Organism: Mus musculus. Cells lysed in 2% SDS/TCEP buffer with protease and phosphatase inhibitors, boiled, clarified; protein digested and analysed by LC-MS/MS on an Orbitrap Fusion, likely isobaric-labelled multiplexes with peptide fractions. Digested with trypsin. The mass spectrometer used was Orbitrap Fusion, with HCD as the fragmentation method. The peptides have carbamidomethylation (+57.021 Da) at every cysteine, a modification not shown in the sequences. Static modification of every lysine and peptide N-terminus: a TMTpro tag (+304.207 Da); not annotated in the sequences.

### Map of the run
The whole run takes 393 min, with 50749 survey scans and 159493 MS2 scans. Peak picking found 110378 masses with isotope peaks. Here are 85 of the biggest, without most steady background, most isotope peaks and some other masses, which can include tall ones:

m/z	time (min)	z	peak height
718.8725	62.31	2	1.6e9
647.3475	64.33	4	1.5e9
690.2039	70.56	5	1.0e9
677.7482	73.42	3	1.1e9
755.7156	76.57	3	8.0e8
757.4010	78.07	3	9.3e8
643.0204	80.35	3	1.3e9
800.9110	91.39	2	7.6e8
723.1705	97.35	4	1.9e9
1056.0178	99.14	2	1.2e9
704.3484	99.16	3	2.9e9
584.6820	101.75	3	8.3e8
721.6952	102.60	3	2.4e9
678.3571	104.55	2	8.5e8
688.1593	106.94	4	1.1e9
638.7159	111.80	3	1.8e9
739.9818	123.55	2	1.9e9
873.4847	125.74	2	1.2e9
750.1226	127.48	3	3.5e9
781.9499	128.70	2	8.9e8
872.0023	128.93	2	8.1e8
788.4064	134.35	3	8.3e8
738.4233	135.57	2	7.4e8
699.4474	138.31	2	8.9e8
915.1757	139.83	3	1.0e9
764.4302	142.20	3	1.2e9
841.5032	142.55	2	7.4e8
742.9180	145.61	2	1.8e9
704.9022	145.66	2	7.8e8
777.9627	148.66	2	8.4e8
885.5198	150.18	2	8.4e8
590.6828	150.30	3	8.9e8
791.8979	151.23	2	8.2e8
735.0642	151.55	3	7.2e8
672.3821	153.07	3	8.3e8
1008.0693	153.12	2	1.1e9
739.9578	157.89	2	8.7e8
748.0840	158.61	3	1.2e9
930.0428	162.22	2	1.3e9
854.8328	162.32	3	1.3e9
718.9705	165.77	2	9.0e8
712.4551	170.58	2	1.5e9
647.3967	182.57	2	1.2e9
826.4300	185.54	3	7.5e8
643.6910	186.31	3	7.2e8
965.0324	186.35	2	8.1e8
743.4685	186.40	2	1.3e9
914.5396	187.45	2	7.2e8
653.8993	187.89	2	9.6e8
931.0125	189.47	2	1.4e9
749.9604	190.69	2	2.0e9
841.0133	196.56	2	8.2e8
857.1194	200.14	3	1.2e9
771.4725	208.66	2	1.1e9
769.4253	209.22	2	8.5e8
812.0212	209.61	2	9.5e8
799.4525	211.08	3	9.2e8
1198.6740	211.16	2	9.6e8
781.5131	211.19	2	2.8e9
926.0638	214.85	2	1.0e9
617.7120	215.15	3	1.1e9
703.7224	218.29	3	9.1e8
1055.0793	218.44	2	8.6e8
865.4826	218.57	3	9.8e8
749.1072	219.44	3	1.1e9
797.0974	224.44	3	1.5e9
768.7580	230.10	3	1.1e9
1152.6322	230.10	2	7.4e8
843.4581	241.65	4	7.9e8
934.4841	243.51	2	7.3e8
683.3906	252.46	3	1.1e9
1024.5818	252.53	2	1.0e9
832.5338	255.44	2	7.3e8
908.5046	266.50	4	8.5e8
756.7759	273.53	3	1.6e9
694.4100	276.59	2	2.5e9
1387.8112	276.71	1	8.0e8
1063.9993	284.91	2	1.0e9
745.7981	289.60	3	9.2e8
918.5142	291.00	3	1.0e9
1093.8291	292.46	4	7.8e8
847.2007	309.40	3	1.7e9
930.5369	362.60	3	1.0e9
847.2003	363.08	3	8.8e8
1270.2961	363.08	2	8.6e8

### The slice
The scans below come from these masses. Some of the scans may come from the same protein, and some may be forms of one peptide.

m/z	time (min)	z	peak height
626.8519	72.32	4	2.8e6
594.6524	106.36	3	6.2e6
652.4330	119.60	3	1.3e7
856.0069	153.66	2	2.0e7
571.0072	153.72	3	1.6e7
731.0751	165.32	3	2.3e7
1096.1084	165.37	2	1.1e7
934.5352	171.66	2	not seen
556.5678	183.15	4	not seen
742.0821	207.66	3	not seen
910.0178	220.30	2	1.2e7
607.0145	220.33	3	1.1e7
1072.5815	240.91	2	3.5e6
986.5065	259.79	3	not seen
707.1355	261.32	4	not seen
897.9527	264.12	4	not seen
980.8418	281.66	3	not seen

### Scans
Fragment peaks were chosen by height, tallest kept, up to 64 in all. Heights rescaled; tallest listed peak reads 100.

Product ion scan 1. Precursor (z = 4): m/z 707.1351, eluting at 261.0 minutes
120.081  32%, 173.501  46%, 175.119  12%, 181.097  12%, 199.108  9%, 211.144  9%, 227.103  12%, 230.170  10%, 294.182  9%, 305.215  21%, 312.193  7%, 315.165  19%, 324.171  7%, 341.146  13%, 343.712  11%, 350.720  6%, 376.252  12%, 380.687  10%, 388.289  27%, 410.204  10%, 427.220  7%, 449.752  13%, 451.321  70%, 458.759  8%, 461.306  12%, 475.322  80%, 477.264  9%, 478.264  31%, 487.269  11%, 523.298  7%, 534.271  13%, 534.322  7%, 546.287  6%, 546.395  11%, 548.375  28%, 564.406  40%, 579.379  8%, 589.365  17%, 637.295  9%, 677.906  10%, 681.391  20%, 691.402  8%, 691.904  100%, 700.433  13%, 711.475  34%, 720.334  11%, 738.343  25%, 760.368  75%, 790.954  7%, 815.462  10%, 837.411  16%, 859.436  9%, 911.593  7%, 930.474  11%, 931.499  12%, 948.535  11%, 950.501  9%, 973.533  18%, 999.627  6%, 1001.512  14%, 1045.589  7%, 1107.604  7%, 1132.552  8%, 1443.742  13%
Top candidate: GDCTVLKPTLMAAVPEIMDR, firm
Protein: Long-chain-fatty-acid--CoA ligase 4 (Acsl4, Q9QUJ7)
Fragment annotation: 175.12 is y1, 294.18 is int(PTL-H2O), 305.22 is whole tag, 312.19 is int(PTL), 380.69 is y6²⁺, 477.26 is b2, 534.27 is y4, 637.30 is b3, 691.90 is b7²⁺, 720.33 is b4-H2O, 738.34 is b4, 760.37 is y6, 790.95 is b9²⁺, 837.41 is b5, 859.44 is y7, 930.47 is y8, 948.54 is b12²⁺, 950.50 is b6, 1001.51 is y9, 1132.55 is y10, 1443.74 is y13
Likely co-fragmented peptide: AVPQDTGFSSLFLK (3+, m/z 706.74): 451.32 is y1, 475.32 is b2, 564.41 is y2, 700.43 is b4, 711.48 is y3, 815.46 is b5, 911.59 is y5, 973.53 is b7

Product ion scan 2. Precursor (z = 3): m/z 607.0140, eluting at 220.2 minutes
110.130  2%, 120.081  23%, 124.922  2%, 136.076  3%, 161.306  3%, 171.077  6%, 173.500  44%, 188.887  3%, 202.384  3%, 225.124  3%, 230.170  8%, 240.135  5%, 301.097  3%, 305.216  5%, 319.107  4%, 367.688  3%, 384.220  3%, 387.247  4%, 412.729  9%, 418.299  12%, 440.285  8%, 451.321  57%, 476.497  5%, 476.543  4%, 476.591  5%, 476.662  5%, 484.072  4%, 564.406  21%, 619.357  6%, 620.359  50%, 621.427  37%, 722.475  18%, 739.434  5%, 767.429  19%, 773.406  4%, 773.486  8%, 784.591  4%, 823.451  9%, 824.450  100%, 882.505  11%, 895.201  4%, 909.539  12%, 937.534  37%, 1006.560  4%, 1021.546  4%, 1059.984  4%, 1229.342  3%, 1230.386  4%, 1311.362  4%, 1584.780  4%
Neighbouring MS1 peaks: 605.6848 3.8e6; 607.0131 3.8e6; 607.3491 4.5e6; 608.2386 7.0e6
Top candidate: LSDFGLCTGLK, firm
Protein: Serine/threonine-protein kinase 38 (Stk38, Q91VJ4) (or a close relative)
Fragment annotation: 120.08 is F immonium, 301.10 is int(CTG-H2O), 305.22 is whole tag, 319.11 is int(CTG), 418.30 is b1, 451.32 is y1, 564.41 is y2, 620.36 is b3, 621.43 is y3, 722.48 is y4, 739.43 is a4, 767.43 is b4, 824.45 is b5, 882.51 is y5, 909.54 is a6, 937.53 is b6

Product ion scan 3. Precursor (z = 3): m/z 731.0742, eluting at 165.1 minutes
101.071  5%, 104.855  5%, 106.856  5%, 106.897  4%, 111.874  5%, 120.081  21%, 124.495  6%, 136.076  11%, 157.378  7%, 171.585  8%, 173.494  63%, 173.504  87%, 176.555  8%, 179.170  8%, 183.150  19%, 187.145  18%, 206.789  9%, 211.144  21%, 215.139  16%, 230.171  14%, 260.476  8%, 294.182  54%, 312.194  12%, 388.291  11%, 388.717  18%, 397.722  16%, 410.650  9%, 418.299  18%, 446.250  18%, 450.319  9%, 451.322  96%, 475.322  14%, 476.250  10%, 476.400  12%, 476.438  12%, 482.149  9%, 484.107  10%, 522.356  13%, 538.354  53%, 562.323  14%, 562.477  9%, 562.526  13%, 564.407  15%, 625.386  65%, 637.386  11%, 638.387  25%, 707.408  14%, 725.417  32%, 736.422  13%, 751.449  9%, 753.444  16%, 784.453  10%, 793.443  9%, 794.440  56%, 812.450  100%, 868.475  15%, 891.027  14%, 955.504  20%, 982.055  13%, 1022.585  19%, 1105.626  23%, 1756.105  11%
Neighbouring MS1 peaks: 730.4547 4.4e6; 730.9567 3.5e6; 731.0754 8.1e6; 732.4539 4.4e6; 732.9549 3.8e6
Top candidate: IGYSSPLTLSDQSSK, firm
Protein: Long-chain-fatty-acid--CoA ligase 4 (Acsl4, Q9QUJ7)
Fragment annotation: 101.07 is Q immonium, 136.08 is Y immonium, 183.15 is int(PL-CO), 187.15 is int(LT-CO), 211.14 is int(PL), 215.14 is int(LT), 294.18 is int(PLT-H2O), 312.19 is int(PLT), 418.30 is b1, 451.32 is y1, 475.32 is b2, 538.35 is y2, 625.39 is y3, 638.39 is b3, 707.41 is b4-H2O, 725.42 is b4, 736.42 is y4-NH3, 753.44 is y4, 784.45 is a5, 794.44 is b5-H2O, 812.45 is b5, 868.48 is y5, 955.50 is y6, 1022.59 is b7, 1105.63 is b8-H2O

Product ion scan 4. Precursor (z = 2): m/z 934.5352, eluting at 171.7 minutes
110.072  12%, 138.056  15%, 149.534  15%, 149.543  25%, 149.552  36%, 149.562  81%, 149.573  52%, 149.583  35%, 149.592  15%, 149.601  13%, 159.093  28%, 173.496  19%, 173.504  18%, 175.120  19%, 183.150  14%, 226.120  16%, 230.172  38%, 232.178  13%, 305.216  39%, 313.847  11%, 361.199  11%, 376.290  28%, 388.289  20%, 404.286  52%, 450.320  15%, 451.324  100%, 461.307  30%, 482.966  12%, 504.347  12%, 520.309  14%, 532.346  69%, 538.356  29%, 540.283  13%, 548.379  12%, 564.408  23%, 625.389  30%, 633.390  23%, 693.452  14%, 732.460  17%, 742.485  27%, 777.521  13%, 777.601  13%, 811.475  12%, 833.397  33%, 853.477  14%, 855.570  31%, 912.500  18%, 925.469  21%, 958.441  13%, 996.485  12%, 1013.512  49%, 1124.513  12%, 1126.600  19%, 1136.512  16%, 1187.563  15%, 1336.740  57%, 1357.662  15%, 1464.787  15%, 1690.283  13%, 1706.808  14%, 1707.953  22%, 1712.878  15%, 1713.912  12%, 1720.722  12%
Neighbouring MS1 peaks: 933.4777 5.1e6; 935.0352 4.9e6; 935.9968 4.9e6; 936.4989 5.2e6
Top candidate: VGAPLICCEIK, firm
Protein: Long-chain-fatty-acid--CoA ligase 4 (Acsl4, Q9QUJ7)
Fragment annotation: 226.12 is int(GAP), 305.22 is whole tag, 376.29 is a1, 404.29 is b1, 451.32 is y1, 461.31 is b2, 504.35 is a3, 532.35 is b3, 564.41 is y2, 693.45 is y3, 742.49 is b5, 853.48 is y4, 855.57 is b6, 996.49 is y5-NH3, 1013.51 is y5, 1126.60 is y6, 1336.74 is y8, 1464.79 is y10

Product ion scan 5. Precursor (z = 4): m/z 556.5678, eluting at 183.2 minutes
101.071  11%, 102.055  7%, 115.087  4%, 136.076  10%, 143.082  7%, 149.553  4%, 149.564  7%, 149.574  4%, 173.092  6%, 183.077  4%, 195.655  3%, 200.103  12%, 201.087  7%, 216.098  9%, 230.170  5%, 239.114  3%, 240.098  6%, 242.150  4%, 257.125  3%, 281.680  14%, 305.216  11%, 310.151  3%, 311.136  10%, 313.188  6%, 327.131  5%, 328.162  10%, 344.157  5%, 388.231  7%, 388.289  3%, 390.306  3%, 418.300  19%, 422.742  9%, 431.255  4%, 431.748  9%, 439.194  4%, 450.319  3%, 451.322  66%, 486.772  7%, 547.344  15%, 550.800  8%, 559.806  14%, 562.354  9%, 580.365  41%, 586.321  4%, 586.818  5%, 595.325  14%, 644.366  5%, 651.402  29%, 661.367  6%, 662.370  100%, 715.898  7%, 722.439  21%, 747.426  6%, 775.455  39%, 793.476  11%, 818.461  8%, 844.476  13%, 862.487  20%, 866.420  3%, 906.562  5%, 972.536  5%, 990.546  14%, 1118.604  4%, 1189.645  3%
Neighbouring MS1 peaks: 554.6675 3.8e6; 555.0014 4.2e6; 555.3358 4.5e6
Top candidate: IEDLSQQAQLAAAEK, firm
Protein: Nascent polypeptide-associated complex subunit alpha (Naca, Q60817)
Fragment annotation: 101.07 is Q immonium, 102.06 is E immonium, 115.09 is int(AA-CO), 143.08 is int(AA), 173.09 is int(AE-CO), 183.08 is int(AE-H2O), 200.10 is int(QA), 201.09 is int(AE), 216.10 is int(SQ), 242.15 is int(QL), 257.13 is int(QQ), 281.68 is y2-H2O²⁺, 305.22 is whole tag, 313.19 is int(AQL), 328.16 is int(QQA), 344.16 is int(SQQ), 390.31 is a1, 418.30 is b1, 451.32 is y1, 547.34 is b2, 562.35 is y2-H2O, 580.37 is y2, 644.37 is b3-H2O, 651.40 is y3, 662.37 is b3, 715.90 is y11-H2O²⁺, 722.44 is y4, 775.46 is b4, 793.48 is y5, 844.48 is b5-H2O, 862.49 is b5, 906.56 is y6, 972.54 is b6-H2O, 990.55 is b6, 1118.60 is b7, 1189.65 is b8

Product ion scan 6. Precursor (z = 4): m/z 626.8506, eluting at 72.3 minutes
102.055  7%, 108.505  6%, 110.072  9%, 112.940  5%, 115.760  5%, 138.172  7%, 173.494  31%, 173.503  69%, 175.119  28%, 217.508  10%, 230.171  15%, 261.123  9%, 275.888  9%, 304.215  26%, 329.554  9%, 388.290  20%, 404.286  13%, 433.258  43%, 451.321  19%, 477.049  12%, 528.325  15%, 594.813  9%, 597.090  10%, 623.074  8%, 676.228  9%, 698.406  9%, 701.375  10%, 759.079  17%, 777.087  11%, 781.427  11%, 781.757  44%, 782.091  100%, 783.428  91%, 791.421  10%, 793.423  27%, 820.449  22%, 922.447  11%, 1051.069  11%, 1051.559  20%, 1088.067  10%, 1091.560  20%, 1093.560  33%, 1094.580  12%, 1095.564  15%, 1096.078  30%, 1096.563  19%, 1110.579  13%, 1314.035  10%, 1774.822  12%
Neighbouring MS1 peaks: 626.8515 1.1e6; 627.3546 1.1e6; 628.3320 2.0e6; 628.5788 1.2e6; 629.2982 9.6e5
Top candidate: VMEEEGLKDEEKR, firm
Protein: Serine/threonine-protein kinase 38 (Stk38, Q91VJ4)
Fragment annotation: 102.06 is E immonium, 175.12 is y1, 304.22 is y2²⁺, 404.29 is b1, 433.26 is y4²⁺, 528.33 is y8³⁺, 698.41 is y6-NH3²⁺, 793.42 is b4, 820.45 is b9²⁺, 922.45 is b5, 1051.07 is y12²⁺

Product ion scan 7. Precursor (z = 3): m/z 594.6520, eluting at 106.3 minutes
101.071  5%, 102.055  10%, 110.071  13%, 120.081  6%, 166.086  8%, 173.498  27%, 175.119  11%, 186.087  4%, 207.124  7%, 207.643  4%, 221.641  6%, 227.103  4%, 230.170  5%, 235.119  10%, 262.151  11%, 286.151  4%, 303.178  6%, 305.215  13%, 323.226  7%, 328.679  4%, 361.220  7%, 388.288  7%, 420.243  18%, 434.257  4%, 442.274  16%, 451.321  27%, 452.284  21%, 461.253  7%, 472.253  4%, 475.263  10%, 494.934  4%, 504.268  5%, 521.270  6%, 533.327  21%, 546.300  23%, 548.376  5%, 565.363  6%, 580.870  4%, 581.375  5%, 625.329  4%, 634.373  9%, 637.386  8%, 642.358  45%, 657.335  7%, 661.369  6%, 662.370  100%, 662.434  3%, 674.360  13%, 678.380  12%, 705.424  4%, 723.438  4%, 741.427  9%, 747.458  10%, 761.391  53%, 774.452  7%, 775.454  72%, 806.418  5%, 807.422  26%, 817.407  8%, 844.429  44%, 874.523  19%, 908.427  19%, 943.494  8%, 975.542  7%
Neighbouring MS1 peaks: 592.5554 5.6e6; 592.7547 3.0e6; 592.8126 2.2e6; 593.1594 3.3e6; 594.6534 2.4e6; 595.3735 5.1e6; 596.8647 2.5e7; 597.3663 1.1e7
Top candidate: DIELVM(+15.99)SQANVSR, firm
Protein: Nascent polypeptide-associated complex subunit alpha (Naca, Q60817)
Fragment annotation: 101.07 is Q immonium, 102.06 is E immonium, 175.12 is y1, 186.09 is int(AN), 262.15 is y2, 305.22 is whole tag, 328.68 is y6-H2O²⁺, 361.22 is y3, 420.24 is b1, 475.26 is y4, 533.33 is b2, 546.30 is y5, 634.37 is a3, 657.34 is y6-NH3, 662.37 is b3, 674.36 is y6, 747.46 is a4, 761.39 is y7, 775.45 is b4, 844.43 is y8-CH4SO, 874.52 is b5, 908.43 is y8, 943.49 is y9-CH4SO

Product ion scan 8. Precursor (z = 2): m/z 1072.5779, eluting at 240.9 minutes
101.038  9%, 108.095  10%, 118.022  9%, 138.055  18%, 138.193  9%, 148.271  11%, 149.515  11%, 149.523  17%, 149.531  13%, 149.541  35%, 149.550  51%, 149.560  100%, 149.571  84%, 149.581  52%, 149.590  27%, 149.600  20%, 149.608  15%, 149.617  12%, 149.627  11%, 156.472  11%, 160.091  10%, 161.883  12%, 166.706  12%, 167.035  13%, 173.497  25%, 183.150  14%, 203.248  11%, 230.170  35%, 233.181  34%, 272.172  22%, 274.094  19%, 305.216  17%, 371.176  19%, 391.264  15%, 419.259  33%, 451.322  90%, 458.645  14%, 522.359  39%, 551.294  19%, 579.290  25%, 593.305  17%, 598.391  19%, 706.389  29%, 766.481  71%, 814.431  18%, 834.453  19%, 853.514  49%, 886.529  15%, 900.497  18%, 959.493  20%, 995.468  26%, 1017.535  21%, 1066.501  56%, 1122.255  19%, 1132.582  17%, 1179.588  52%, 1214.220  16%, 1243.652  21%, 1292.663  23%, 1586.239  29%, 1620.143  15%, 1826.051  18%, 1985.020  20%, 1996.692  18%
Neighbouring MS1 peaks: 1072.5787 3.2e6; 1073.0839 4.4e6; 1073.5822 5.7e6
Top candidate: NCPLIDNICAFAK, firm
Protein: Long-chain-fatty-acid--CoA ligase 4 (Acsl4, Q9QUJ7)
Fragment annotation: 305.22 is whole tag, 391.26 is a1, 419.26 is b1, 451.32 is y1, 522.36 is y2, 551.29 is a2, 579.29 is b2, 900.50 is y5, 1017.54 is b6

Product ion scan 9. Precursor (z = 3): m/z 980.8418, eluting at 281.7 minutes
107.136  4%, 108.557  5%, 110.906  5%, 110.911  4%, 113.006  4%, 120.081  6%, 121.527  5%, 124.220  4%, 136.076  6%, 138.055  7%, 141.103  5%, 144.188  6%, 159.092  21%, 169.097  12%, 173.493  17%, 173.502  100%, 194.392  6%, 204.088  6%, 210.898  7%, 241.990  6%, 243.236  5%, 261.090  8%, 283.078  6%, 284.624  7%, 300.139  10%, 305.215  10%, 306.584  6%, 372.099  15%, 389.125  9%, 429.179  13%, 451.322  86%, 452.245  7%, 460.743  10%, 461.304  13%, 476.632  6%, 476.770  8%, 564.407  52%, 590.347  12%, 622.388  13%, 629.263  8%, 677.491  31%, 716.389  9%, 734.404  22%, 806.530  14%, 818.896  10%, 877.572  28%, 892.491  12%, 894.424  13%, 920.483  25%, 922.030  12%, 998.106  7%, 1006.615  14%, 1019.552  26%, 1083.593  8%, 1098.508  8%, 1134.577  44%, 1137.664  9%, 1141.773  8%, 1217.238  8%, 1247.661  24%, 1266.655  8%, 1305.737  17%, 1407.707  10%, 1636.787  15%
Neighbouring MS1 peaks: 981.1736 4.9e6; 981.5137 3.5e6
Top candidate: GVEGSWVDICNNPAMEAEILK, firm
Protein: Long-chain-fatty-acid--CoA ligase 4 (Acsl4, Q9QUJ7)
Fragment annotation: 141.10 is int(PA-CO), 159.09 is W immonium, 169.10 is int(PA), 261.09 is int(ME), 300.14 is int(PAM), 305.22 is whole tag, 389.13 is int(CNN), 429.18 is int(PAME), 451.32 is y1, 461.30 is b2, 564.41 is y2, 590.35 is b3, 629.26 is int(PAMEAE), 677.49 is y3, 716.39 is b5-H2O, 734.40 is b5, 806.53 is y4, 877.57 is y5, 892.49 is a6, 920.48 is b6, 1006.62 is y6, 1019.55 is b7, 1134.58 is b8, 1137.66 is y7, 1247.66 is b9, 1305.74 is y9, 1407.71 is b10

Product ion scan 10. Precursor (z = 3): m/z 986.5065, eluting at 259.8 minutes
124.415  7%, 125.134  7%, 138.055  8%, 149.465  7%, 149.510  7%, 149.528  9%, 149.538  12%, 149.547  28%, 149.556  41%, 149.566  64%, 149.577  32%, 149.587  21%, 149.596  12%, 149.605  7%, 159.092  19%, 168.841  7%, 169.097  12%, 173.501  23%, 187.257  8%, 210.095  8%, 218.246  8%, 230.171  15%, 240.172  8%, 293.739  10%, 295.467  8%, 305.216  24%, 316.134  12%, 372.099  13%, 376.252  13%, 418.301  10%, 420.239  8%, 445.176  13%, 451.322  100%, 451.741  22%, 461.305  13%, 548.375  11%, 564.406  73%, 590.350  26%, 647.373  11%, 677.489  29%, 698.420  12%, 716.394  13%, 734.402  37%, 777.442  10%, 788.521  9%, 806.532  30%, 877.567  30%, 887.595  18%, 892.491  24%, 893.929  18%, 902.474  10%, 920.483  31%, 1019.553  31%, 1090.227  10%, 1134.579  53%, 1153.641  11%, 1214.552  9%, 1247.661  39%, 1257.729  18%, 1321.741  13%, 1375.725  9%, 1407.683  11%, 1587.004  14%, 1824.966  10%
Top candidate: GVEGSWVDICNNPAM(+15.99)EAEILK via the M+1 peak, good
Protein: Long-chain-fatty-acid--CoA ligase 4 (Acsl4, Q9QUJ7)
Fragment annotation: 159.09 is W immonium, 169.10 is int(PA), 305.22 is whole tag, 316.13 is int(PAM(+15.99)), 445.18 is int(PAM(+15.99)E), 451.32 is y1, 461.31 is b2, 564.41 is y2, 590.35 is b3, 647.37 is b4, 677.49 is y3, 716.39 is b5-H2O, 734.40 is b5, 788.52 is y4-H2O, 806.53 is y4, 877.57 is y5, 892.49 is a6, 902.47 is b6-H2O, 920.48 is b6, 1019.55 is b7, 1134.58 is b8, 1153.64 is y7, 1247.66 is b9, 1321.74 is y9, 1407.68 is b10

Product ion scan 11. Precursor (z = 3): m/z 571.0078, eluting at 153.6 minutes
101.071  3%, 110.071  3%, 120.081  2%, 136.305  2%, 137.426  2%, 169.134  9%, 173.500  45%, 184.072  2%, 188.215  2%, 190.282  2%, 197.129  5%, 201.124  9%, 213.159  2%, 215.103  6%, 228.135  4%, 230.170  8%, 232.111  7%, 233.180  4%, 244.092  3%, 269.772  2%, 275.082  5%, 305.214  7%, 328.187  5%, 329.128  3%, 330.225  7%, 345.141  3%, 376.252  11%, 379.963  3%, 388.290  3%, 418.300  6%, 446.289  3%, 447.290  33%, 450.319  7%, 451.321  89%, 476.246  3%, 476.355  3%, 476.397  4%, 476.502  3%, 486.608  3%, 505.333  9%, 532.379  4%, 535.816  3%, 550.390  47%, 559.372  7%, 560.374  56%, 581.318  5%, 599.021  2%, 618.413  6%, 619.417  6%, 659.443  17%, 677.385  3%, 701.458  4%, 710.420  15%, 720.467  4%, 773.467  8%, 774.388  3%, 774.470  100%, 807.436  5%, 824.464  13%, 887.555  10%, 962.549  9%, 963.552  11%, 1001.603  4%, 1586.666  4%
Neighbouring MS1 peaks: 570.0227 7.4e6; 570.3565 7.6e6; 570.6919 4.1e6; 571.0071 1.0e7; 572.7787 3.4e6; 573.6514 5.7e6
Top candidate: AALVDINCVK, firm
Protein: Long-chain-fatty-acid--CoA ligase 4 (Acsl4, Q9QUJ7)
Fragment annotation: 213.16 is int(LV), 215.10 is int(VD), 228.14 is int(IN), 275.08 is int(NC), 305.21 is whole tag, 328.19 is int(LVD), 376.25 is b1, 447.29 is b2, 451.32 is y1, 532.38 is a3, 550.39 is y2, 560.37 is b3, 659.44 is b4, 710.42 is y3, 774.47 is b5, 807.44 is y4-NH3, 824.46 is y4, 887.56 is b6, 1001.60 is b7

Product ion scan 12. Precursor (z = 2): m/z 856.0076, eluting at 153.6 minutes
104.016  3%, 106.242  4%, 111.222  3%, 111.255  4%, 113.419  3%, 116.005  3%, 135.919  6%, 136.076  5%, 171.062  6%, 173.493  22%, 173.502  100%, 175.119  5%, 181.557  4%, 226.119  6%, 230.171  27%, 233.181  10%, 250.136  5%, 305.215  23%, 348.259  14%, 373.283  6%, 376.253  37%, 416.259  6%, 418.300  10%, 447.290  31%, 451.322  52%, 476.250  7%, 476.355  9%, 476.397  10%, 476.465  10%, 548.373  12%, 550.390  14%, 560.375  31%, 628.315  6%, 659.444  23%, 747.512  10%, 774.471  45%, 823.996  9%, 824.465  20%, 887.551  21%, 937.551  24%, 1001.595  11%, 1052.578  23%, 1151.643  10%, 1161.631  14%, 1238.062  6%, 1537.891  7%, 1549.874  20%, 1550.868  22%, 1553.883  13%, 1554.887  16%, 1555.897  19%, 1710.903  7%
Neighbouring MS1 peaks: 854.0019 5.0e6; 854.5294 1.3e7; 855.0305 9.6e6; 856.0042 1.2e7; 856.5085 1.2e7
Same neutral mass as scan 11, at another charge and at about the same time. Recurring here: scan 11's b3, b4, b5, b6, b7, y1, y2 and y4.
Top candidate: AALVDINCVK, firm
Protein: Long-chain-fatty-acid--CoA ligase 4 (Acsl4, Q9QUJ7)
Fragment annotation: 305.22 is whole tag, 348.26 is a1, 376.25 is b1, 447.29 is b2, 451.32 is y1, 550.39 is y2, 560.38 is b3, 659.44 is b4, 774.47 is b5, 824.47 is y4, 887.55 is b6, 937.55 is y5, 1001.60 is b7, 1052.58 is y6, 1151.64 is y7, 1161.63 is b8

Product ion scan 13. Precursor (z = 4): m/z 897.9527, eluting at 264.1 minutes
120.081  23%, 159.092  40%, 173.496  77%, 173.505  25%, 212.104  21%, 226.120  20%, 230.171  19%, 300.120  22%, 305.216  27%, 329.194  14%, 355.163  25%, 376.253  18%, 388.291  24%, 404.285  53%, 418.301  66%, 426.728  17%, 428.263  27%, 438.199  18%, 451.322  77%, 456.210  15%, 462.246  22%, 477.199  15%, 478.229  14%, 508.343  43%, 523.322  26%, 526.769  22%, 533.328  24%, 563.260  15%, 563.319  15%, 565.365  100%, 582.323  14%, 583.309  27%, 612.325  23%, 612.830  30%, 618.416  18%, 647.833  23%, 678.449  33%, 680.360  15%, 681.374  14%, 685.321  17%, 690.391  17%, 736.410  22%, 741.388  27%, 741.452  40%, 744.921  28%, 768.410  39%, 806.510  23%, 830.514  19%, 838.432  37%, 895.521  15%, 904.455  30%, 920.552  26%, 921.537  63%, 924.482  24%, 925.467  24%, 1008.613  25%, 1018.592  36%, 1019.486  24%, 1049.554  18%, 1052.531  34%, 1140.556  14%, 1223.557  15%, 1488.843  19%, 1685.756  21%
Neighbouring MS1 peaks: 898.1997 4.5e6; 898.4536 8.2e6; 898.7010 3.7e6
Top candidate: VEM(+15.99)GTSSQNDVDMSWIPQETLNQINK, good
Protein: Translocon-associated protein subunit alpha (Ssr1, Q9CY50)
Fragment annotation: 159.09 is W immonium, 305.22 is whole tag, 355.16 is int(PQE), 404.29 is b1, 451.32 is y1, 456.21 is int(PQET), 533.33 is b2, 565.37 is y2, 678.45 is y3, 680.36 is b3, 736.41 is y10-NH3²⁺, 744.92 is y10²⁺, 806.51 is y4, 838.43 is b5, 920.55 is y5, 925.47 is b6, 1140.56 is b8, 1488.84 is y10
Likely co-fragmented peptide: LPPEPGLPDSYGFDYPTDVGPR (3+, m/z 898.45): 329.19 is y3, 428.26 is y4, 741.39 is y7, 741.45 is b4, 895.52 is b6, 904.46 is y8, 1008.61 is b7, 1019.49 is y9, 1685.76 is y15

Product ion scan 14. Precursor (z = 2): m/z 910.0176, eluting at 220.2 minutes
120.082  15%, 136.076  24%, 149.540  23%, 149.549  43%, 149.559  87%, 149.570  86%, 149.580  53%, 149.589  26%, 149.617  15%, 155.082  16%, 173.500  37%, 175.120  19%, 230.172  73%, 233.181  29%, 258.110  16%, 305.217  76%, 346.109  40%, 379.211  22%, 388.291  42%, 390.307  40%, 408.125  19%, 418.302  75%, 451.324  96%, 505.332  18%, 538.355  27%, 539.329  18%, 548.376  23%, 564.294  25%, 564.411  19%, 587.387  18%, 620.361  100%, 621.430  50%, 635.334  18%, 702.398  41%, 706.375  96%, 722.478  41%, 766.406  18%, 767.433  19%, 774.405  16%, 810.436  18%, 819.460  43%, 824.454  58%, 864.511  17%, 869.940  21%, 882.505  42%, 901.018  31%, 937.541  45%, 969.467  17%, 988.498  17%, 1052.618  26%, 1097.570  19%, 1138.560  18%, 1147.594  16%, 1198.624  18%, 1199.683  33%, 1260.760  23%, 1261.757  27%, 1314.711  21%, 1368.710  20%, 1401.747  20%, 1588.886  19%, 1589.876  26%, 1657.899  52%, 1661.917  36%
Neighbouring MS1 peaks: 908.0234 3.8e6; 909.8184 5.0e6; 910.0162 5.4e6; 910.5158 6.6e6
The same neutral mass as scan 2, in a different charge state and at about the same time. Recurring here: that scan's b4, b5, b6, y1, y2, y3, y4 and y5.
Top candidate: LSDFGLCTGLK, firm
Protein: Serine/threonine-protein kinase 38 (Stk38, Q91VJ4) (or a close relative)
Fragment annotation: 120.08 is F immonium, 305.22 is whole tag, 390.31 is a1, 418.30 is b1, 451.32 is y1, 505.33 is b2, 564.41 is y2, 620.36 is b3, 621.43 is y3, 722.48 is y4, 767.43 is b4, 824.45 is b5, 864.51 is y5-H2O, 882.51 is y5, 901.02 is p-H2O²⁺, 937.54 is b6, 1052.62 is y7, 1097.57 is b7, 1198.62 is b8, 1199.68 is y8, 1314.71 is y9, 1368.71 is b10, 1401.75 is y10

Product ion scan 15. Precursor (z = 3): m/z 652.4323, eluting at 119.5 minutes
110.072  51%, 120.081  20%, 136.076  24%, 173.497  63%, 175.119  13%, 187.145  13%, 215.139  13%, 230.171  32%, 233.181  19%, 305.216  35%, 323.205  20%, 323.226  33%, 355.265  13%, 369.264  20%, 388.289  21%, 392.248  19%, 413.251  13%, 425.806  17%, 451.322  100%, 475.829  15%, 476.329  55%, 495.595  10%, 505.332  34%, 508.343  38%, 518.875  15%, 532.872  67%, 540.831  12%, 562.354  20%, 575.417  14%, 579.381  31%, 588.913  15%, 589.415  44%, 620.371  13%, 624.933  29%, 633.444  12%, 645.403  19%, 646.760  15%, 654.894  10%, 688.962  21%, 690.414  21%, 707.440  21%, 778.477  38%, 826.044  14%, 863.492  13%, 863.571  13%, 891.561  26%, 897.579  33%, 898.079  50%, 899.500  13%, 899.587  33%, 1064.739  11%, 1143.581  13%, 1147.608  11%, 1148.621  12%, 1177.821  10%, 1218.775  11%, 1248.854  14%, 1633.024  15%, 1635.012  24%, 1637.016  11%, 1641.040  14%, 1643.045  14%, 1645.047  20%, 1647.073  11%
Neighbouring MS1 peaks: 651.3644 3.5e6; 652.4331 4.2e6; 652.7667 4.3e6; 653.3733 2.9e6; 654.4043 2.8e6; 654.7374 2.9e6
Top candidate: KLTLLAQQK, firm
Protein: Long-chain-fatty-acid--CoA ligase 4 (Acsl4, Q9QUJ7)
Fragment annotation: 305.22 is whole tag, 369.26 is b1²⁺, 425.81 is b2²⁺, 451.32 is y1, 476.33 is b3²⁺, 532.87 is b4²⁺, 562.35 is y2-NH3, 579.38 is y2, 589.42 is b5²⁺, 624.93 is b6²⁺, 646.76 is p-NH3³⁺, 688.96 is b7²⁺, 690.41 is y3-NH3, 707.44 is y3, 778.48 is y4, 891.56 is y5, 1064.74 is b4, 1177.82 is b5, 1218.78 is y8, 1248.85 is b6

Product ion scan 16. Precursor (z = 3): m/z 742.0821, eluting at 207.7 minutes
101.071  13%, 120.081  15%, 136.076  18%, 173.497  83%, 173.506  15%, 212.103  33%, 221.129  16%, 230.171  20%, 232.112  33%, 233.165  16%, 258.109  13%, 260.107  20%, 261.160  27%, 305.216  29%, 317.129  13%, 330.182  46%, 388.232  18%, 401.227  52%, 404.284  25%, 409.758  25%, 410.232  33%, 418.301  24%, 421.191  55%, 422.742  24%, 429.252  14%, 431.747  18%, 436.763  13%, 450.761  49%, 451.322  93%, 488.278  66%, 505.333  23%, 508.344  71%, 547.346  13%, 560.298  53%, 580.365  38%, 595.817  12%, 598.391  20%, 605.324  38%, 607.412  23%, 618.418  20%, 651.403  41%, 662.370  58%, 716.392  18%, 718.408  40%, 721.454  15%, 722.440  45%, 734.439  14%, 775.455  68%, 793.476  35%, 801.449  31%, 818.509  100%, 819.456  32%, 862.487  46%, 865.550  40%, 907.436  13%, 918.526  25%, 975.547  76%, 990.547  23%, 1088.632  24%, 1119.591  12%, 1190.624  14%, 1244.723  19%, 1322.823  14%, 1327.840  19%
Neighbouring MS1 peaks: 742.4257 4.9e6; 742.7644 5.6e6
Against scan 5, this peptide measures about 0.98 Da heavier. Shared peaks include that scan's b4, b5, b6, y1, y2, y3, y4 and y5. Moved by the same mass: that scan's b7 to 1119.59, b8 to 1190.62.
Top candidate: IEDLSQQ(+0.98)AQLAAAEK, good
Protein: Nascent polypeptide-associated complex subunit alpha (Naca, Q60817)
Fragment annotation: 101.07 is Q immonium, 305.22 is whole tag, 418.30 is b1, 451.32 is y1, 547.35 is b2, 580.37 is y2, 651.40 is y3, 662.37 is b3, 716.39 is y11-H2O²⁺, 722.44 is y4, 775.46 is b4, 793.48 is y5, 862.49 is b5, 990.55 is b6, 1088.63 is y8-NH3, 1119.59 is b7, 1190.62 is b8

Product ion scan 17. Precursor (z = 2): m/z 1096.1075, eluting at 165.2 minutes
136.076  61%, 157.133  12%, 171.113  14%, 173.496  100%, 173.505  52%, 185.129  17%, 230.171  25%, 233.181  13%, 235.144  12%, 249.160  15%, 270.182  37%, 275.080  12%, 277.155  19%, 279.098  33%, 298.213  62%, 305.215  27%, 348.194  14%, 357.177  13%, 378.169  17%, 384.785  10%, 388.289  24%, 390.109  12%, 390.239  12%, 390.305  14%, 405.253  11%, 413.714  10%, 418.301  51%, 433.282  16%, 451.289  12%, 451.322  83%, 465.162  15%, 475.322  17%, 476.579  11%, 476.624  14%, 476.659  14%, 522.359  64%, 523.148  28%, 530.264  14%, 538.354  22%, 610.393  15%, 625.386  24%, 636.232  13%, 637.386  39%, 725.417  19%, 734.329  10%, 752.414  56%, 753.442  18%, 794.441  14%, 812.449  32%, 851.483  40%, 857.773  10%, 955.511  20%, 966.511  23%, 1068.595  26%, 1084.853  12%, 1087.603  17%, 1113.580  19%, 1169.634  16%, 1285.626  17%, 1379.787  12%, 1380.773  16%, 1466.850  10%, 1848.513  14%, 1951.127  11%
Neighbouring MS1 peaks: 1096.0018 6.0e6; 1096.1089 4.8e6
Same neutral mass as scan 3, at another charge and at about the same time. Recurring here: that scan's b2, b4, b5, y1, y2, y3, y4 and y6.
Top candidate: IGYSSPLTLSDQSSK, firm
Protein: Long-chain-fatty-acid--CoA ligase 4 (Acsl4, Q9QUJ7)
Fragment annotation: 136.08 is Y immonium, 305.22 is whole tag, 390.31 is a1, 418.30 is b1, 451.32 is y1, 475.32 is b2, 538.35 is y2, 610.39 is a3, 625.39 is y3, 725.42 is b4, 753.44 is y4, 794.44 is b5-H2O, 812.45 is b5, 955.51 is y6, 1068.60 is y7, 1087.60 is p-NH3²⁺, 1169.63 is y8, 1379.79 is y10

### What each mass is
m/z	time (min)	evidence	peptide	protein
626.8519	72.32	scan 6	VMEEEGLKDEEKR	Stk38
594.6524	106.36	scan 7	DIELVM(+15.99)SQANVSR	Naca
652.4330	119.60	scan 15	KLTLLAQQK	Acsl4
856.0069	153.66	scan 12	AALVDINCVK	Acsl4
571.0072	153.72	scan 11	AALVDINCVK	Acsl4
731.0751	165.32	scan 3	IGYSSPLTLSDQSSK	Acsl4
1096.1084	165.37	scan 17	IGYSSPLTLSDQSSK	Acsl4
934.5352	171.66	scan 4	VGAPLICCEIK	Acsl4
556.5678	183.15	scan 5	IEDLSQQAQLAAAEK	Naca
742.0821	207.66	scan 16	IEDLSQQ(+0.98)AQLAAAEK	Naca
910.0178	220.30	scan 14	LSDFGLCTGLK	Stk38 (or a close relative)
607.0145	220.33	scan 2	LSDFGLCTGLK	Stk38 (or a close relative)
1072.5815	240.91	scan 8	NCPLIDNICAFAK	Acsl4
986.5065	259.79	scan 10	GVEGSWVDICNNPAM(+15.99)EAEILK via the M+1 peak	Acsl4
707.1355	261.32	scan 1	GDCTVLKPTLMAAVPEIMDR	Acsl4
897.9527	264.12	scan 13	VEM(+15.99)GTSSQNDVDMSWIPQETLNQINK	Ssr1
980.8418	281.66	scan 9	GVEGSWVDICNNPAMEAEILK	Acsl4

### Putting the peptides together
- Scans 1, 3, 4, 8, 9, 10, 11, 12, 15 and 17: 7 peptides of Long-chain-fatty-acid--CoA ligase 4 (Acsl4, Q9QUJ7). These scans cover residues 214-223, 340-354, 361-380, 488-498, 594-606 and 622-651 of its 711 residues.
- Scans 2, 6 and 14: 2 peptides of Serine/threonine-protein kinase 38 (Stk38, Q91VJ4). These scans cover residues 51-63 and 228-238 of its 465 residues. 1 of the peptides could also come from a close relative.
- Scans 5, 7 and 16: 2 peptides of Nascent polypeptide-associated complex subunit alpha (Naca, Q60817). These scans cover residues 128-142 and 180-192 of its 215 residues.